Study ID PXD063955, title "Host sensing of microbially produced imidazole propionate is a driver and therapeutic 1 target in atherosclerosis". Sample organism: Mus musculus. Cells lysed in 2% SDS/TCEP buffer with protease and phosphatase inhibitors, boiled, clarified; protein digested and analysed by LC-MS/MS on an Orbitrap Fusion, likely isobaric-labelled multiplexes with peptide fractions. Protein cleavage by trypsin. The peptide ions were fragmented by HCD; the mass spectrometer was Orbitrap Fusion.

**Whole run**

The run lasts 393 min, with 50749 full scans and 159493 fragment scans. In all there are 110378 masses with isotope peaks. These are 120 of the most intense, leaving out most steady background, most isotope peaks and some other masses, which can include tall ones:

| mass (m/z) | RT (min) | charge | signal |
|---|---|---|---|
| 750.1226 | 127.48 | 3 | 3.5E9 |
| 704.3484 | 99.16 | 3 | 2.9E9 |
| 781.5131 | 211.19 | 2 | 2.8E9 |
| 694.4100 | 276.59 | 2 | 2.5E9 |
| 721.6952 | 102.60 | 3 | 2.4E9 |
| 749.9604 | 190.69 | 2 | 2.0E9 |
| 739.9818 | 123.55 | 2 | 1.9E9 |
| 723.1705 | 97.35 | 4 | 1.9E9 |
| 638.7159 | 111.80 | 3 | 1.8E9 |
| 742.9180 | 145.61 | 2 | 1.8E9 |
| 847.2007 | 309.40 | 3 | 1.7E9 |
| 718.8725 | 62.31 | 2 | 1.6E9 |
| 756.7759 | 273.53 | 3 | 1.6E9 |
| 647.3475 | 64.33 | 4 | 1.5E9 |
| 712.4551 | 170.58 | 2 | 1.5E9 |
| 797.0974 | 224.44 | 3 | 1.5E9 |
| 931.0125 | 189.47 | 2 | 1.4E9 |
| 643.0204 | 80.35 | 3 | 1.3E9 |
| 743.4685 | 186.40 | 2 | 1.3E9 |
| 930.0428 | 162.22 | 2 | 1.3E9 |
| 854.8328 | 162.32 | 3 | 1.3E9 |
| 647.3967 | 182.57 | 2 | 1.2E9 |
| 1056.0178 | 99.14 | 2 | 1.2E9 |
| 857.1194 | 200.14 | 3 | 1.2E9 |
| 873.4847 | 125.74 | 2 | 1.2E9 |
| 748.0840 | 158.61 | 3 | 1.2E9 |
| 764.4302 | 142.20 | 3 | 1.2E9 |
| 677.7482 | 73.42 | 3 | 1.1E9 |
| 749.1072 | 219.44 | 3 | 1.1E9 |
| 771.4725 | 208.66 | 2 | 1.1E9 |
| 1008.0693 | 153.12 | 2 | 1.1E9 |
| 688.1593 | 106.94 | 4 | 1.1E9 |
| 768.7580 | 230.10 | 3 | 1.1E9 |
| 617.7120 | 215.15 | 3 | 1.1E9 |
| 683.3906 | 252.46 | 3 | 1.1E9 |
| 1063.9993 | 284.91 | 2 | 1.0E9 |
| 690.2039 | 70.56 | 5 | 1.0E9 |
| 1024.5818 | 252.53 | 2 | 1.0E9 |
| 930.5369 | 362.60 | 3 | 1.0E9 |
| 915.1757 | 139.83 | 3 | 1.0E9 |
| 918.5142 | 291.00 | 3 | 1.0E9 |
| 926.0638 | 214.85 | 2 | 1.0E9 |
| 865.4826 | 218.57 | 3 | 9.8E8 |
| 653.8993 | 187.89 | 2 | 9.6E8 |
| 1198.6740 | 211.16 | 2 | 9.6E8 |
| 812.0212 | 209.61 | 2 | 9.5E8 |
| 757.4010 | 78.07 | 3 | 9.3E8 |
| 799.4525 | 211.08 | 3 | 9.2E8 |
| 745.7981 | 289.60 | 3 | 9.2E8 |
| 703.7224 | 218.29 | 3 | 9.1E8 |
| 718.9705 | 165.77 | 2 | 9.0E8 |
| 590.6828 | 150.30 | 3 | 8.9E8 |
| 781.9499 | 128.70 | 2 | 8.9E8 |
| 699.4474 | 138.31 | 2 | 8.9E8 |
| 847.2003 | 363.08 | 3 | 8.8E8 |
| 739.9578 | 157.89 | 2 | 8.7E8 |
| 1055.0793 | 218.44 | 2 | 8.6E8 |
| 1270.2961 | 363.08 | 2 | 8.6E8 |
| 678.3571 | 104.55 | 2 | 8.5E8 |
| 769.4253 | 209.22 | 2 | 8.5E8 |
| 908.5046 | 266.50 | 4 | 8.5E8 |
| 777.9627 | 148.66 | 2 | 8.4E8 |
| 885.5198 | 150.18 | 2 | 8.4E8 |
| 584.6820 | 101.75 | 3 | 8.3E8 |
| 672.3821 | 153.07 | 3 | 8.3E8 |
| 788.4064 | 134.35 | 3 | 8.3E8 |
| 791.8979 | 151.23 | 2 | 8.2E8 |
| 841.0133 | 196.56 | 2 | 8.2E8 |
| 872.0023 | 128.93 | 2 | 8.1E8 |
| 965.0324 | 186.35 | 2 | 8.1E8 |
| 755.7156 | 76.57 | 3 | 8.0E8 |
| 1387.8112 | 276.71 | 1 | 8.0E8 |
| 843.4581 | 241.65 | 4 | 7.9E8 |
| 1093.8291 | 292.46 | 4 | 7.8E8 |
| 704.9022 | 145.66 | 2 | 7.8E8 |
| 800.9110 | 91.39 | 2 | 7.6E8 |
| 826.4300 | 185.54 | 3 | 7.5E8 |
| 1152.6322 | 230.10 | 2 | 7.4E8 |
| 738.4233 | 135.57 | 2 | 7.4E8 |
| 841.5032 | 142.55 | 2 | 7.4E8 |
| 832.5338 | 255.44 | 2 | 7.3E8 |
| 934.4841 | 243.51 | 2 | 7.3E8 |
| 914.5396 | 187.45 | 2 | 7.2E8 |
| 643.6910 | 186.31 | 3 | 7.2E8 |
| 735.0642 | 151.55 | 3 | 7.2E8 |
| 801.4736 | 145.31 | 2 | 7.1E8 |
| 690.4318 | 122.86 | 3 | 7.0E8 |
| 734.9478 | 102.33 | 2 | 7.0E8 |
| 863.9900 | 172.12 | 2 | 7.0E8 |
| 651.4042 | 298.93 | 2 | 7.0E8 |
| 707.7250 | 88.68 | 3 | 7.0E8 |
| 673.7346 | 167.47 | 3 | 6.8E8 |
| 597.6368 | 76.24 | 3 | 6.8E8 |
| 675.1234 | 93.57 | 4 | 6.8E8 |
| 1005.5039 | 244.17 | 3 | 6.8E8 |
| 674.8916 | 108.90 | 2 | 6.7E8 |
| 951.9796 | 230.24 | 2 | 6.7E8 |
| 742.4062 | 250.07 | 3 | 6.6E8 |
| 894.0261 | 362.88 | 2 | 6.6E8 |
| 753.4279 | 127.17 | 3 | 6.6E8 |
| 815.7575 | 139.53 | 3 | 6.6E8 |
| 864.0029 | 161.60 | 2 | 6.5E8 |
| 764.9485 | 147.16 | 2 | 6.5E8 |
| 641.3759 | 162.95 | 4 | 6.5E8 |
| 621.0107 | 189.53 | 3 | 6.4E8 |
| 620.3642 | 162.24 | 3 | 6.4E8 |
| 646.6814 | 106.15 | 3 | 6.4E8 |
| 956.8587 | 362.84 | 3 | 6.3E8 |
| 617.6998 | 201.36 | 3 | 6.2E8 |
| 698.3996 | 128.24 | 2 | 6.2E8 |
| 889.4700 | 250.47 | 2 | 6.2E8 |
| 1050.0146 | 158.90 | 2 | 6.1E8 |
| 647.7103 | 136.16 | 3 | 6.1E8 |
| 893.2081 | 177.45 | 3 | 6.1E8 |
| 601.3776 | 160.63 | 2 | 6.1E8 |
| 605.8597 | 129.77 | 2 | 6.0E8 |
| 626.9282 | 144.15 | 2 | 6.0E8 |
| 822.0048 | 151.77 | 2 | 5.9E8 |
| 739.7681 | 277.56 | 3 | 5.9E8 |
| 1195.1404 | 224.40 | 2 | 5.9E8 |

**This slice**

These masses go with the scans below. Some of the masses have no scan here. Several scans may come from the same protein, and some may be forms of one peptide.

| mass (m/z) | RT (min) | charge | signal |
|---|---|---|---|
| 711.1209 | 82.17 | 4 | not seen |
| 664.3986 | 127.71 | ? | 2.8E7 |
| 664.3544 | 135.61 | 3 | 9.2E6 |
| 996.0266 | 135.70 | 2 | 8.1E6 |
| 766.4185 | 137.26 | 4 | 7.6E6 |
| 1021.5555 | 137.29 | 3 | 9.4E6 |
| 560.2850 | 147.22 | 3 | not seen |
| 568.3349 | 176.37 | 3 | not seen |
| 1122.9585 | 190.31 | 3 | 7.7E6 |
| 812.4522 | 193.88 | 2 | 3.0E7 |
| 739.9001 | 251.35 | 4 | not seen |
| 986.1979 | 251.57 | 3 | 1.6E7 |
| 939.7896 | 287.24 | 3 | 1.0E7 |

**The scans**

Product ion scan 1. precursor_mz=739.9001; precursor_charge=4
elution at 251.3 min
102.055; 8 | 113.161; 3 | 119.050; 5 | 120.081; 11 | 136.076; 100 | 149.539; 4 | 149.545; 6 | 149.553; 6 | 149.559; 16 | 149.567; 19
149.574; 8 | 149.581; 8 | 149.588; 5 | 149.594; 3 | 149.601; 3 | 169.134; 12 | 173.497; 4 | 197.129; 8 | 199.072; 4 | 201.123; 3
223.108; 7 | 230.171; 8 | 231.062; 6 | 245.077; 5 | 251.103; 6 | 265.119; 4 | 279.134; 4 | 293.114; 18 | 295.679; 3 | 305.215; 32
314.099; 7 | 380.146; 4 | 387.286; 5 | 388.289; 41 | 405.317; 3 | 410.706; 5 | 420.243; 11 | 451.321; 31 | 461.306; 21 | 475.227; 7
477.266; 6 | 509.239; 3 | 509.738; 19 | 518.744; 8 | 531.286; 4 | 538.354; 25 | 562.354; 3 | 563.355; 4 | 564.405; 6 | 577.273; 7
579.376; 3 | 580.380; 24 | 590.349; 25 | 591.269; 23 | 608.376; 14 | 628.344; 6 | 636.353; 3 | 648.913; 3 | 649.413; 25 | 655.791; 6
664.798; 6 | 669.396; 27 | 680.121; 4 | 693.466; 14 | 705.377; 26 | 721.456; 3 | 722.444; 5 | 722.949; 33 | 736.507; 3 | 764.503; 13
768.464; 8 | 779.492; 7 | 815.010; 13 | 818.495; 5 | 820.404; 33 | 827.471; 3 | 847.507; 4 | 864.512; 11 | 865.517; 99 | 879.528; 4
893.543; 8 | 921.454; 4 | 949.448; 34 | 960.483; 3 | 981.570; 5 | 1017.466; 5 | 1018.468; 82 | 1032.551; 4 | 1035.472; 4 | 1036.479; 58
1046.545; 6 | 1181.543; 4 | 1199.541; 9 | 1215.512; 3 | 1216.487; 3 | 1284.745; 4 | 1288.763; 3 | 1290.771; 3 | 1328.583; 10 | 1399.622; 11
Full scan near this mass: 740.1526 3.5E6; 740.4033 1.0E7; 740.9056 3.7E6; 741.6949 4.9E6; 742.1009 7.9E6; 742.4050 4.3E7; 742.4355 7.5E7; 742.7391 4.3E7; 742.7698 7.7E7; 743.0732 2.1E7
Possible identities:
1. (tmtpro)-DGIDDESYEAIFK(tmtpro)PVMSK(tmtpro), 0.99
Protein: Histone deacetylase 1 (Hdac1, O09106)
Ions assigned: 102.055 = imm E, 120.081 = imm F, 136.076 = imm Y, 169.134 = PV-CO internal, 197.129 = PV internal, 223.108 = SY-CO internal, 231.062 = DD internal, 245.077 = DE internal, 251.103 = SY internal, 265.119 = YE-CO internal, 293.114 = YE internal, 305.215 = tag ion, 380.146 = ESY internal, 420.243 = b(1), 451.321 = y(1), 477.266 = b(2), 538.354 = y(2), 562.354 = a(3), 580.380 = FK(tmtpro) internal, 590.349 = b(3), 649.413 = y(6) 2+, 669.396 = y(3), 693.466 = IFK(tmtpro) internal, 705.377 = b(4), 722.949 = y(7) 2+, 764.503 = AIFK(tmtpro) internal, 768.464 = y(4), 779.492 = y(8) 2+, 815.010 = y(9) 2+, 820.404 = b(5), 847.507 = y(5)-H2O, 865.517 = y(5), 879.528 = y(10) 2+, 921.454 = a(6), 949.448 = b(6), 1018.468 = b(7)-H2O, 1036.479 = b(7), 1046.545 = b(13) 2+, 1181.543 = b(8)-H2O, 1199.541 = b(8), 1328.583 = b(9), 1399.622 = b(10)

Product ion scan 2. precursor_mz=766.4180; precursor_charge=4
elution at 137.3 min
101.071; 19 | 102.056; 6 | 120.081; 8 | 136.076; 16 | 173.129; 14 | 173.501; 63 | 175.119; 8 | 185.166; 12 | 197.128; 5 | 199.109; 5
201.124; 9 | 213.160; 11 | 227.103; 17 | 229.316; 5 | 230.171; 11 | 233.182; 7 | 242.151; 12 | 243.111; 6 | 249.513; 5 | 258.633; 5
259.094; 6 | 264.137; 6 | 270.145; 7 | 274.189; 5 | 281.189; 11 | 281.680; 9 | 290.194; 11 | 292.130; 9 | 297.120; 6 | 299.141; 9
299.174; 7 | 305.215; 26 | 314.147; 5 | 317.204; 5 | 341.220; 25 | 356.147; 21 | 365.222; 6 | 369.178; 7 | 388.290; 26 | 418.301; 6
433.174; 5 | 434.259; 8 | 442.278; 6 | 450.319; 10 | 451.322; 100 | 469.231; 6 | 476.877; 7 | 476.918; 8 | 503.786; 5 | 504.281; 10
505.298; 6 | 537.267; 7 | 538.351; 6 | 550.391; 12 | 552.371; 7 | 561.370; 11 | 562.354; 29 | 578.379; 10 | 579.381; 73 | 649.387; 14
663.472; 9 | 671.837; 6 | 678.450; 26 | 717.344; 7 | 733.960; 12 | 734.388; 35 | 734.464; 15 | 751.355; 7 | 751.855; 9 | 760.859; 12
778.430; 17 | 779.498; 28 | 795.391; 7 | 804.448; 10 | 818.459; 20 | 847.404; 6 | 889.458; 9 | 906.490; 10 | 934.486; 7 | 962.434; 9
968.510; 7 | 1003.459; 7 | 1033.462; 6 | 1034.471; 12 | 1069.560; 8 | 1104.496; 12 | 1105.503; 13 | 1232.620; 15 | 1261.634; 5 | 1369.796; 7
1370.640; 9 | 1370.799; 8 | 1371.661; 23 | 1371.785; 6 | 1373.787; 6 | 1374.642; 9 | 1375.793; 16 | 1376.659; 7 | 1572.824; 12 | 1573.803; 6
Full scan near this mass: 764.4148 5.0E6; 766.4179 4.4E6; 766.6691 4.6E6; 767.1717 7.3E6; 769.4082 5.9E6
Possible identities:
1. VLQYYQESEK(tmtpro)PEELGSVTVQK(tmtpro), 0.90
Protein: Mitochondrial carrier homolog 2 (Mtch2, Q791V5)
Ions assigned: 101.071 = imm Q, 102.056 = imm E, 136.076 = imm Y, 185.166 = a(2), 213.160 = b(2), 281.680 = y(2)-NH3 2+, 290.194 = y(2) 2+, 305.215 = tag ion, 341.220 = b(3), 356.147 = PEE internal, 451.322 = y(1), 469.231 = PEEL internal, 504.281 = b(4), 561.370 = y(2)-H2O, 562.354 = y(2)-NH3, 579.381 = y(2), 649.387 = SEK(tmtpro) internal, 678.450 = y(3), 778.430 = ESEK(tmtpro) internal, 779.498 = y(4), 1572.824 = b(10)

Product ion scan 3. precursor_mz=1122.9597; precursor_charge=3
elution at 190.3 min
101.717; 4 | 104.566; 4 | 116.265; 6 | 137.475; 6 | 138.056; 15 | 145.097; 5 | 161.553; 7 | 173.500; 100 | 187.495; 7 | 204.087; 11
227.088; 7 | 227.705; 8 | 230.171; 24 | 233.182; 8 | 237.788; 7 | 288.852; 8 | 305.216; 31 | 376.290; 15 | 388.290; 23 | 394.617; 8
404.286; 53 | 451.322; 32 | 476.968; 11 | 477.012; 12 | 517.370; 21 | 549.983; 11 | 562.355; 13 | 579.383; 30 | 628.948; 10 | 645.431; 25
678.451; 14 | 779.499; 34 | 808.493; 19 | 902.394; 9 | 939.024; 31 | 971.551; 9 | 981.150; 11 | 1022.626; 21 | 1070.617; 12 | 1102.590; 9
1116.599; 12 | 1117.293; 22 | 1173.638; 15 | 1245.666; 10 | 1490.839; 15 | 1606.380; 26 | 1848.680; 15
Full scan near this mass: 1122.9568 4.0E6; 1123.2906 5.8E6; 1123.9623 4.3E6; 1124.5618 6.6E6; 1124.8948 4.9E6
Compared with scan 2, the neutral mass is about 304.21 Da heavier. Recurring here: that scan's y(1), y(2), y(3) and y(4). Moved by the same mass: that scan's b(2) to 517.370, b(3) to 645.431, b(4) to 808.493.
Possible identities:
1. (tmtpro)-VLQYYQESEK(tmtpro)PEELGSVTVQK(tmtpro), 0.99
Protein: Mitochondrial carrier homolog 2 (Mtch2, Q791V5)
Ions assigned: 305.216 = tag ion, 376.290 = a(1), 404.286 = b(1), 451.322 = y(1), 517.370 = b(2), 562.355 = y(2)-NH3, 579.383 = y(2), 645.431 = b(3), 678.451 = y(3), 779.499 = y(4), 808.493 = b(4), 939.024 = b(10) 2+, 971.551 = b(5), 1022.626 = y(7), 1116.599 = b(13) 2+, 1117.293 = p-NH3 3+, 1490.839 = y(11)

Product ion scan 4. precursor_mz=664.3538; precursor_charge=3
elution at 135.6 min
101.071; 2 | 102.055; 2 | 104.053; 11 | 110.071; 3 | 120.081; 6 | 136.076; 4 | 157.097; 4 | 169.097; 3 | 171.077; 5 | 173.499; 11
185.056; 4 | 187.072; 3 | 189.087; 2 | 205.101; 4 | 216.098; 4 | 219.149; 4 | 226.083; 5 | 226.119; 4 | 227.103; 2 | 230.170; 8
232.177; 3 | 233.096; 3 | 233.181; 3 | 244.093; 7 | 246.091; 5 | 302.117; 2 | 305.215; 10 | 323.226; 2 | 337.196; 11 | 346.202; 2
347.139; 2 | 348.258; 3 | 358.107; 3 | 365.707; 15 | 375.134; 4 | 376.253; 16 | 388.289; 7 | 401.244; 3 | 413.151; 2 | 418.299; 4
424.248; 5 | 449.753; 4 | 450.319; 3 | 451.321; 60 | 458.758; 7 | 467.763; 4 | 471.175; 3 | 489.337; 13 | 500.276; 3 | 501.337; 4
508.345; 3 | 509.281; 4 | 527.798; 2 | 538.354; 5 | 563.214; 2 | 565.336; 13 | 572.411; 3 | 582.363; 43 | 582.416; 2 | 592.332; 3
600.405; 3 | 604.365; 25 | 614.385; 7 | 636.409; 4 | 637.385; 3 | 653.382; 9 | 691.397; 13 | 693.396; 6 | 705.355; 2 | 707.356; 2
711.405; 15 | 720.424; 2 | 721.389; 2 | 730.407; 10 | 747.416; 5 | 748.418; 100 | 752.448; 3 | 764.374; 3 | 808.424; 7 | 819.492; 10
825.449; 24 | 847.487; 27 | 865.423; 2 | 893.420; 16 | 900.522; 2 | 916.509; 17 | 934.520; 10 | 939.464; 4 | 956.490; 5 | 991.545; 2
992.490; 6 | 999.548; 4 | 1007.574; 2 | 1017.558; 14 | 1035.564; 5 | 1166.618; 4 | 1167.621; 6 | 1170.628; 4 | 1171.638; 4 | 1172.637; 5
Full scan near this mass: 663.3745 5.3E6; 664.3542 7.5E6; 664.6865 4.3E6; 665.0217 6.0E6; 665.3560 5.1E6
Possible identities:
1. (tmtpro)-ALDSGVSTMNEMK(tmtpro), 0.99
Protein: Mitochondrial carrier homolog 2 (Mtch2, Q791V5)
Ions assigned: 102.055 = imm E, 104.053 = imm M, 157.097 = GV internal, 171.077 = ST-H2O internal, 189.087 = ST internal, 205.101 = TM-CO internal, 216.098 = NE-CO internal, 226.083 = NE-H2O internal, 233.096 = TM internal, 244.093 = NE internal, 246.091 = MN internal, 305.215 = tag ion, 347.139 = TMN internal, 348.258 = a(1), 375.134 = MNE internal, 376.253 = b(1), 451.321 = y(1), 489.337 = b(2), 565.336 = y(2)-NH3, 582.363 = y(2), 604.365 = b(3), 691.397 = b(4), 693.396 = y(3)-H2O, 711.405 = y(3), 720.424 = a(5), 730.407 = b(5)-H2O, 748.418 = b(5), 808.424 = y(4)-NH3, 819.492 = a(6), 825.449 = y(4), 847.487 = b(6), 916.509 = b(7)-H2O, 934.520 = b(7), 939.464 = y(5)-NH3, 956.490 = y(5), 1007.574 = a(8), 1017.558 = b(8)-H2O, 1035.564 = b(8), 1166.618 = b(9)

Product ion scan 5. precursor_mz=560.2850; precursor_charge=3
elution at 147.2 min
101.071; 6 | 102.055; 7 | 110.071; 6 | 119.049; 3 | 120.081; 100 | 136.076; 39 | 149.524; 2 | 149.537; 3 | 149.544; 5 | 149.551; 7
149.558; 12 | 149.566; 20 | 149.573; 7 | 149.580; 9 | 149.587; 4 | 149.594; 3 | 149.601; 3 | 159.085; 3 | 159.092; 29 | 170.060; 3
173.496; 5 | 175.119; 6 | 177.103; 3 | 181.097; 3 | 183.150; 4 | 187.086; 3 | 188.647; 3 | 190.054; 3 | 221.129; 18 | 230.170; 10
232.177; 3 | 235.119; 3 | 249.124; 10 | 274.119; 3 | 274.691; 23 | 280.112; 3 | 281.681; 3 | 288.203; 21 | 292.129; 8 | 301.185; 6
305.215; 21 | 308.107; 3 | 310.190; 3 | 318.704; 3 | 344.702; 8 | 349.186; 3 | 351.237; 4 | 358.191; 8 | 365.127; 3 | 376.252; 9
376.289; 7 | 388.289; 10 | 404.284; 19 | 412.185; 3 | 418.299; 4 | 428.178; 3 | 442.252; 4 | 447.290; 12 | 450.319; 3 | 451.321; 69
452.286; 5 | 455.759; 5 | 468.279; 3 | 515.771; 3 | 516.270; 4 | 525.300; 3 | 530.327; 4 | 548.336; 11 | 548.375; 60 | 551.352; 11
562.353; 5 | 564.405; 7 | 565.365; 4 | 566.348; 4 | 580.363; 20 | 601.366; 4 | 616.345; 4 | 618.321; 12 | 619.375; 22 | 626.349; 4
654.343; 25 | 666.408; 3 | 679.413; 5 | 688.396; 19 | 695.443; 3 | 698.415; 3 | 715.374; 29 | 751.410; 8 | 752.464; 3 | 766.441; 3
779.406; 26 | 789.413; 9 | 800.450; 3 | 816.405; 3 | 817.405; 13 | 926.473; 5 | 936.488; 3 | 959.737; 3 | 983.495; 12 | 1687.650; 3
Possible identities:
1. (tmtpro)-YGEYFPGTGDLR, 0.99
Protein: Histone deacetylase 1 (Hdac1, O09106) (or a close relative)
Ions assigned: 102.055 = imm E, 120.081 = imm F, 136.076 = imm Y, 175.119 = y(1), 288.203 = y(2), 305.215 = tag ion, 349.186 = y(7)-H2O 2+, 358.191 = y(7) 2+, 428.178 = PGTGD internal, 468.279 = b(1), 525.300 = b(2), 618.321 = y(6), 626.349 = a(3), 654.343 = b(3), 715.374 = y(7), 789.413 = a(4), 817.405 = b(4)
Probably co-isolated: (tmtpro)-AATAC(cam)FGFPK(tmtpro) [z=3] - 447.290 = b(2), 451.321 = y(1), 548.336 = b(3), 548.375 = y(2), 619.375 = b(4), 695.443 = y(3), 752.464 = y(4), 779.406 = b(5), 926.473 = b(6), 983.495 = b(7)

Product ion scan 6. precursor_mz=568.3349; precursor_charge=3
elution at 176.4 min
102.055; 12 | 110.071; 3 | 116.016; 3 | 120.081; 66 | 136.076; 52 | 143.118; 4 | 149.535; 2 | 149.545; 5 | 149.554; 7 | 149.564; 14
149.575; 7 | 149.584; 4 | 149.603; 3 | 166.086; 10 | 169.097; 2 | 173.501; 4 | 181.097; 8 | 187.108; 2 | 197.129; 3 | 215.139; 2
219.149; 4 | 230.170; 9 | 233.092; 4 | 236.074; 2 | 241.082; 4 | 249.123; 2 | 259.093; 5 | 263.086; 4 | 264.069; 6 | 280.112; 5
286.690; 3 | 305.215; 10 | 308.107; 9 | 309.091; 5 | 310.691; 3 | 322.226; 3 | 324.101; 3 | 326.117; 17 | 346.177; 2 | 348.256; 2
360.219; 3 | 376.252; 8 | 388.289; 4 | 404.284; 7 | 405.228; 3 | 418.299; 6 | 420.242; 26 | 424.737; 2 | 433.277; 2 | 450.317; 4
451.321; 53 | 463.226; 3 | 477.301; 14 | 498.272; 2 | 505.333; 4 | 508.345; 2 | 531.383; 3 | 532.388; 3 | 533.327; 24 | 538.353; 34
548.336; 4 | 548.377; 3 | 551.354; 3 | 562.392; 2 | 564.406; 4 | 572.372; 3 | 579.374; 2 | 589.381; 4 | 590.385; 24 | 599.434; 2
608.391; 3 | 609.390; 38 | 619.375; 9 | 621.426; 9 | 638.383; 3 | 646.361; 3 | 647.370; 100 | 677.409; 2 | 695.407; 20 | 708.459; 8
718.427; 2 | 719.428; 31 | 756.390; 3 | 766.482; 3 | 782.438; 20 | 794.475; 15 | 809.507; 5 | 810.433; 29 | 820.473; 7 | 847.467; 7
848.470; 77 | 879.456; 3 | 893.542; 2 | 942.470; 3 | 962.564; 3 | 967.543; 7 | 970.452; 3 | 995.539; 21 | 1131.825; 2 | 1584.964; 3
Possible identities:
1. (tmtpro)-ATIEEFVASK(tmtpro), 0.99
Protein: DNA-binding protein SMUBP-2 (Ighmbp2, P40694)
Ions assigned: 102.055 = imm E, 120.081 = imm F, 305.215 = tag ion, 348.256 = a(1), 376.252 = b(1), 451.321 = y(1), 477.301 = b(2), 538.353 = y(2), 562.392 = a(3), 572.372 = b(3)-H2O, 590.385 = b(3), 609.390 = y(3), 708.459 = y(4), 719.428 = b(4), 820.473 = a(5), 848.470 = b(5), 967.543 = y(6)-NH3, 995.539 = b(6)

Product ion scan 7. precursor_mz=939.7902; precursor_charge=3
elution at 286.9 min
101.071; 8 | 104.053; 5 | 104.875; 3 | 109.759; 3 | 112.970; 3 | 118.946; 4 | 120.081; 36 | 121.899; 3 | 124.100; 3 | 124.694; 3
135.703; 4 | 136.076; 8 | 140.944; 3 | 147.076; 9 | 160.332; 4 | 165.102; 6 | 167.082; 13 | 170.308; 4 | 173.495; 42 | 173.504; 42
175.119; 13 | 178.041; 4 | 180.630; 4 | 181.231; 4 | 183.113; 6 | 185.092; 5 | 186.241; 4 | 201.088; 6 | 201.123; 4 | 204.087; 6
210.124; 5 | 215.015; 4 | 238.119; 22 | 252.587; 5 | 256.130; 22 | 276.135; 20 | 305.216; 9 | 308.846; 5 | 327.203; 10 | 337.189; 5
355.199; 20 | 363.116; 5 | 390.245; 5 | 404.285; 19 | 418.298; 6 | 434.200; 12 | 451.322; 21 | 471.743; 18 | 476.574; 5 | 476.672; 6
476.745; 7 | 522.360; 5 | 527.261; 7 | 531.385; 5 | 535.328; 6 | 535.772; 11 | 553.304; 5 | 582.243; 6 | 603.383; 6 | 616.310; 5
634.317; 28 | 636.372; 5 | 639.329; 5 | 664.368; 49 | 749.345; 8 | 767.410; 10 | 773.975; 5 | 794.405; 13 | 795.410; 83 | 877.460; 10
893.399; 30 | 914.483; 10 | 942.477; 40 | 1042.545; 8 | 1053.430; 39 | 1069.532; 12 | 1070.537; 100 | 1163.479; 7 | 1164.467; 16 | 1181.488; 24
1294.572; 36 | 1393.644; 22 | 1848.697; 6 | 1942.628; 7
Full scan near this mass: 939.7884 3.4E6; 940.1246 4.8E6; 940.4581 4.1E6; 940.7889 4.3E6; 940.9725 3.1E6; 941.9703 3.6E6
Possible identities:
1. (tmtpro)-VMEMFQPSAVVLQC(cam)GSDSLSGDR, 0.99
Protein: Histone deacetylase 1 (Hdac1, O09106)
Ions assigned: 101.071 = imm Q, 104.053 = imm M, 120.081 = imm F, 167.082 = PS-H2O internal, 175.119 = y(1), 183.113 = SL-H2O internal, 185.092 = PS internal, 201.123 = SL internal, 238.119 = PSA-H2O internal, 256.130 = PSA internal, 276.135 = FQ internal, 305.216 = tag ion, 355.199 = PSAV internal, 404.285 = b(1), 434.200 = y(4), 535.328 = b(2), 582.243 = y(11)-H2O 2+, 616.310 = y(6)-H2O, 634.317 = y(6), 636.372 = a(3), 664.368 = b(3), 749.345 = y(7), 767.410 = a(4), 795.410 = b(4), 893.399 = y(9), 914.483 = a(5), 942.477 = b(5), 1042.545 = a(6), 1053.430 = y(10), 1070.537 = b(6), 1163.479 = y(11)-H2O, 1164.467 = y(11)-NH3, 1181.488 = y(11), 1294.572 = y(12), 1393.644 = y(13)

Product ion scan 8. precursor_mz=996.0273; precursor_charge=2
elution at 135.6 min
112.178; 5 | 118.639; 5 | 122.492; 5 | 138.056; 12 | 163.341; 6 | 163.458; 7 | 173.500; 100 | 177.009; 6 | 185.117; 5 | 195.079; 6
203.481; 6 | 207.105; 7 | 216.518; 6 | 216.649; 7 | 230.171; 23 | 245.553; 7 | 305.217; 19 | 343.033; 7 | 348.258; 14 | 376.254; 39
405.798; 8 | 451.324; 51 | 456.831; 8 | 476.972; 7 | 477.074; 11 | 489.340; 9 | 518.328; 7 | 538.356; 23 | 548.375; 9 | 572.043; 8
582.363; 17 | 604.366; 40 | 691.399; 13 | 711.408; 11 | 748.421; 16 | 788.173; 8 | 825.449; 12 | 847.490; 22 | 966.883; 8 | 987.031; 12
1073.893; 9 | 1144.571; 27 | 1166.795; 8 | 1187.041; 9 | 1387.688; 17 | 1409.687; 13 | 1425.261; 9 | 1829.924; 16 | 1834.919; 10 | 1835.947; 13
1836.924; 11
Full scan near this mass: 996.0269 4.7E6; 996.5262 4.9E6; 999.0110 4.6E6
Same neutral mass as scan 4, in a different charge state and at about the same time. Shared peaks include that scan's b(3), b(4), b(5), b(6), y(1), y(2), y(3) and y(4).
Possible identities:
1. (tmtpro)-ALDSGVSTMNEMK(tmtpro), 0.99
Protein: Mitochondrial carrier homolog 2 (Mtch2, Q791V5)
Ions assigned: 305.217 = tag ion, 348.258 = a(1), 376.254 = b(1), 451.324 = y(1), 489.340 = b(2), 582.363 = y(2), 604.366 = b(3), 691.399 = b(4), 711.408 = y(3), 748.421 = b(5), 825.449 = y(4), 847.490 = b(6), 987.031 = p-H2O 2+, 1144.571 = y(7), 1387.688 = y(10), 1409.687 = b(11)

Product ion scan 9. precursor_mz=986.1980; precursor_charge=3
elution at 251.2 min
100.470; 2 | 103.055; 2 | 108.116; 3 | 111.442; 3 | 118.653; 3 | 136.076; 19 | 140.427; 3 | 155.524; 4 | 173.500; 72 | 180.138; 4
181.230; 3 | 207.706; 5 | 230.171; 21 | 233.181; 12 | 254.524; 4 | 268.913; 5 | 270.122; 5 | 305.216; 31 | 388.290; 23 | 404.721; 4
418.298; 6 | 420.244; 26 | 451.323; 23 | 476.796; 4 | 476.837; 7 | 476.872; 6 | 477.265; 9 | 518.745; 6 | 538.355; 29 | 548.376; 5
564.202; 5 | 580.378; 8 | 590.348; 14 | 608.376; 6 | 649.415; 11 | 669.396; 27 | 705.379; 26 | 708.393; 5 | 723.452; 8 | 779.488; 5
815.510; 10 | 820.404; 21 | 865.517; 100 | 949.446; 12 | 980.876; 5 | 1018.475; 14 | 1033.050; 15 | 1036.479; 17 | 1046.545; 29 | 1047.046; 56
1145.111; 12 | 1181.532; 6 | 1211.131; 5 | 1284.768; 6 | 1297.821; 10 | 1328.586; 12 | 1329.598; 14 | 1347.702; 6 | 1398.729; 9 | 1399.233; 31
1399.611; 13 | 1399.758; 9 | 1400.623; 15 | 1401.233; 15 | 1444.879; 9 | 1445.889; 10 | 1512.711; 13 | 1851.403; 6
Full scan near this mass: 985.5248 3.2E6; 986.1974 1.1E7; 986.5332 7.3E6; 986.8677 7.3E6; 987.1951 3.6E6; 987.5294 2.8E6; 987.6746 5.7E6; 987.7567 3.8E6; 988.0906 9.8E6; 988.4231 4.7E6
The same neutral mass as scan 1, in a different charge state and at about the same time. Shared peaks include scan 1's b(9), b(13) 2+, y(1), y(2), y(3), y(5), y(6) 2+ and y(8) 2+.
Possible identities:
1. (tmtpro)-DGIDDESYEAIFK(tmtpro)PVMSK(tmtpro), 0.99
Protein: Histone deacetylase 1 (Hdac1, O09106)
Ions assigned: 136.076 = imm Y, 305.216 = tag ion, 420.244 = b(1), 451.323 = y(1), 477.265 = b(2), 538.355 = y(2), 580.378 = FK(tmtpro) internal, 590.348 = b(3), 649.415 = y(6) 2+, 669.396 = y(3), 705.379 = b(4), 779.488 = y(8) 2+, 820.404 = b(5), 865.517 = y(5), 949.446 = b(6), 1018.475 = b(7)-H2O, 1036.479 = b(7), 1046.545 = b(13) 2+, 1047.046 = b(13) 2+ isotope, 1181.532 = b(8)-H2O, 1297.821 = y(6), 1328.586 = b(9), 1329.598 = b(9) isotope, 1444.879 = y(7), 1445.889 = y(7) isotope, 1512.711 = b(11)

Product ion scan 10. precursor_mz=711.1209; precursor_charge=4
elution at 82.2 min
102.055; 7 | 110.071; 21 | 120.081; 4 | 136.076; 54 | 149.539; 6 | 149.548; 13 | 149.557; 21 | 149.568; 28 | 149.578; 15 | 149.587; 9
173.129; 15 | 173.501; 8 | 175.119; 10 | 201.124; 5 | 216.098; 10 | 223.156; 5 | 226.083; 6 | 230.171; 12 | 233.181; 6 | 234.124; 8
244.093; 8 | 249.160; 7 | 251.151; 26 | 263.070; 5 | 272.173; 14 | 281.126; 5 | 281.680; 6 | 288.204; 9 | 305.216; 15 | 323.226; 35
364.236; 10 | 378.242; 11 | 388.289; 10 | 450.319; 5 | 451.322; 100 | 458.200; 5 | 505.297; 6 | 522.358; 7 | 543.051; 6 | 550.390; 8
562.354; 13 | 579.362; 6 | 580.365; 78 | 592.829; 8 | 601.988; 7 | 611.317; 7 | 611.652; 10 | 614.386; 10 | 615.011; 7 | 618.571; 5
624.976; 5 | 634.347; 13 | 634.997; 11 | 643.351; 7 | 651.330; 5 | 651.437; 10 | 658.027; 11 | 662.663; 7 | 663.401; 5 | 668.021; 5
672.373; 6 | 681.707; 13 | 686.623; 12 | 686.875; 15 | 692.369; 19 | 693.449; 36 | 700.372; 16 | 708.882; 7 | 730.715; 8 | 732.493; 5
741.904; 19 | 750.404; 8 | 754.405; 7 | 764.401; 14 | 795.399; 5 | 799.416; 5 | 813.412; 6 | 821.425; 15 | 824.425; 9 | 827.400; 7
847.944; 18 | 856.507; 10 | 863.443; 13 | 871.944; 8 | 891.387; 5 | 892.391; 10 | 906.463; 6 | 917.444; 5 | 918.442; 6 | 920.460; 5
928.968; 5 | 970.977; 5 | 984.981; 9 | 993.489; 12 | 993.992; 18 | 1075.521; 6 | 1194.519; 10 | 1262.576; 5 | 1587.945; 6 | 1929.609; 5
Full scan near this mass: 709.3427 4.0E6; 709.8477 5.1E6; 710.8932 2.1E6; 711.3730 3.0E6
Possible identities:
1. (tmtpro)-LHISPSNMTNQNTNEYLEK(tmtpro), 0.99
Protein: Histone deacetylase 1 (Hdac1, O09106)
Ions assigned: 102.055 = imm E, 110.071 = imm H, 136.076 = imm Y, 281.680 = y(2)-H2O 2+, 305.216 = tag ion, 378.242 = b(4) 2+, 451.322 = y(1), 458.200 = TNQN internal, 562.354 = y(2)-H2O, 580.365 = y(2), 592.829 = b(8) 2+, 634.347 = b(9)-H2O 2+, 643.351 = b(9) 2+, 693.449 = y(3), 700.372 = b(10) 2+, 764.401 = b(11) 2+, 821.425 = b(12) 2+, 856.507 = y(4), 871.944 = b(13) 2+, 920.460 = b(14)-NH3 2+, 928.968 = b(14) 2+, 984.981 = b(15)-NH3 2+, 993.489 = b(15) 2+, 993.992 = b(15) 2+ isotope

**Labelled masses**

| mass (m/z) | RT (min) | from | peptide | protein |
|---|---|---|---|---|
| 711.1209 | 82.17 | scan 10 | (tmtpro)-LHISPSNMTNQNTNEYLEK(tmtpro) | Hdac1 |
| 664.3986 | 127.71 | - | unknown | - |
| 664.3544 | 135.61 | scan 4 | (tmtpro)-ALDSGVSTMNEMK(tmtpro) | Mtch2 |
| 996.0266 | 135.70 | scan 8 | (tmtpro)-ALDSGVSTMNEMK(tmtpro) | Mtch2 |
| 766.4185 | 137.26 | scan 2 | VLQYYQESEK(tmtpro)PEELGSVTVQK(tmtpro) | Mtch2 |
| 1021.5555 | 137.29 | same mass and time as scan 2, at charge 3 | VLQYYQESEK(tmtpro)PEELGSVTVQK(tmtpro) | Mtch2 |
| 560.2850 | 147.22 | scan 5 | (tmtpro)-YGEYFPGTGDLR | Hdac1 (or a close relative) |
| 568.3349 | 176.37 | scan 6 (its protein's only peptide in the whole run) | (tmtpro)-ATIEEFVASK(tmtpro) | Ighmbp2 (rests on one peptide) |
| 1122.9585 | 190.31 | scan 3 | (tmtpro)-VLQYYQESEK(tmtpro)PEELGSVTVQK(tmtpro) | Mtch2 |
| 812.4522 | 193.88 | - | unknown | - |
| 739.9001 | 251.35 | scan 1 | (tmtpro)-DGIDDESYEAIFK(tmtpro)PVMSK(tmtpro) | Hdac1 |
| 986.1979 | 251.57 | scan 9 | (tmtpro)-DGIDDESYEAIFK(tmtpro)PVMSK(tmtpro) | Hdac1 |
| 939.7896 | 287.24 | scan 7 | (tmtpro)-VMEMFQPSAVVLQC(cam)GSDSLSGDR | Hdac1 |

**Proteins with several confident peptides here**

- Scans 1, 5, 7, 9 and 10: 4 peptides of Histone deacetylase 1 (Hdac1, O09106). These scans cover residues 201-212, 230-270 and 343-361 of its 482 residues. 1 of the peptides could also come from a close relative.
- Scans 2, 3, 4 and 8: 2 peptides of Mitochondrial carrier homolog 2 (Mtch2, Q791V5). These scans cover residues 91-111 and 207-219 of its 303 residues.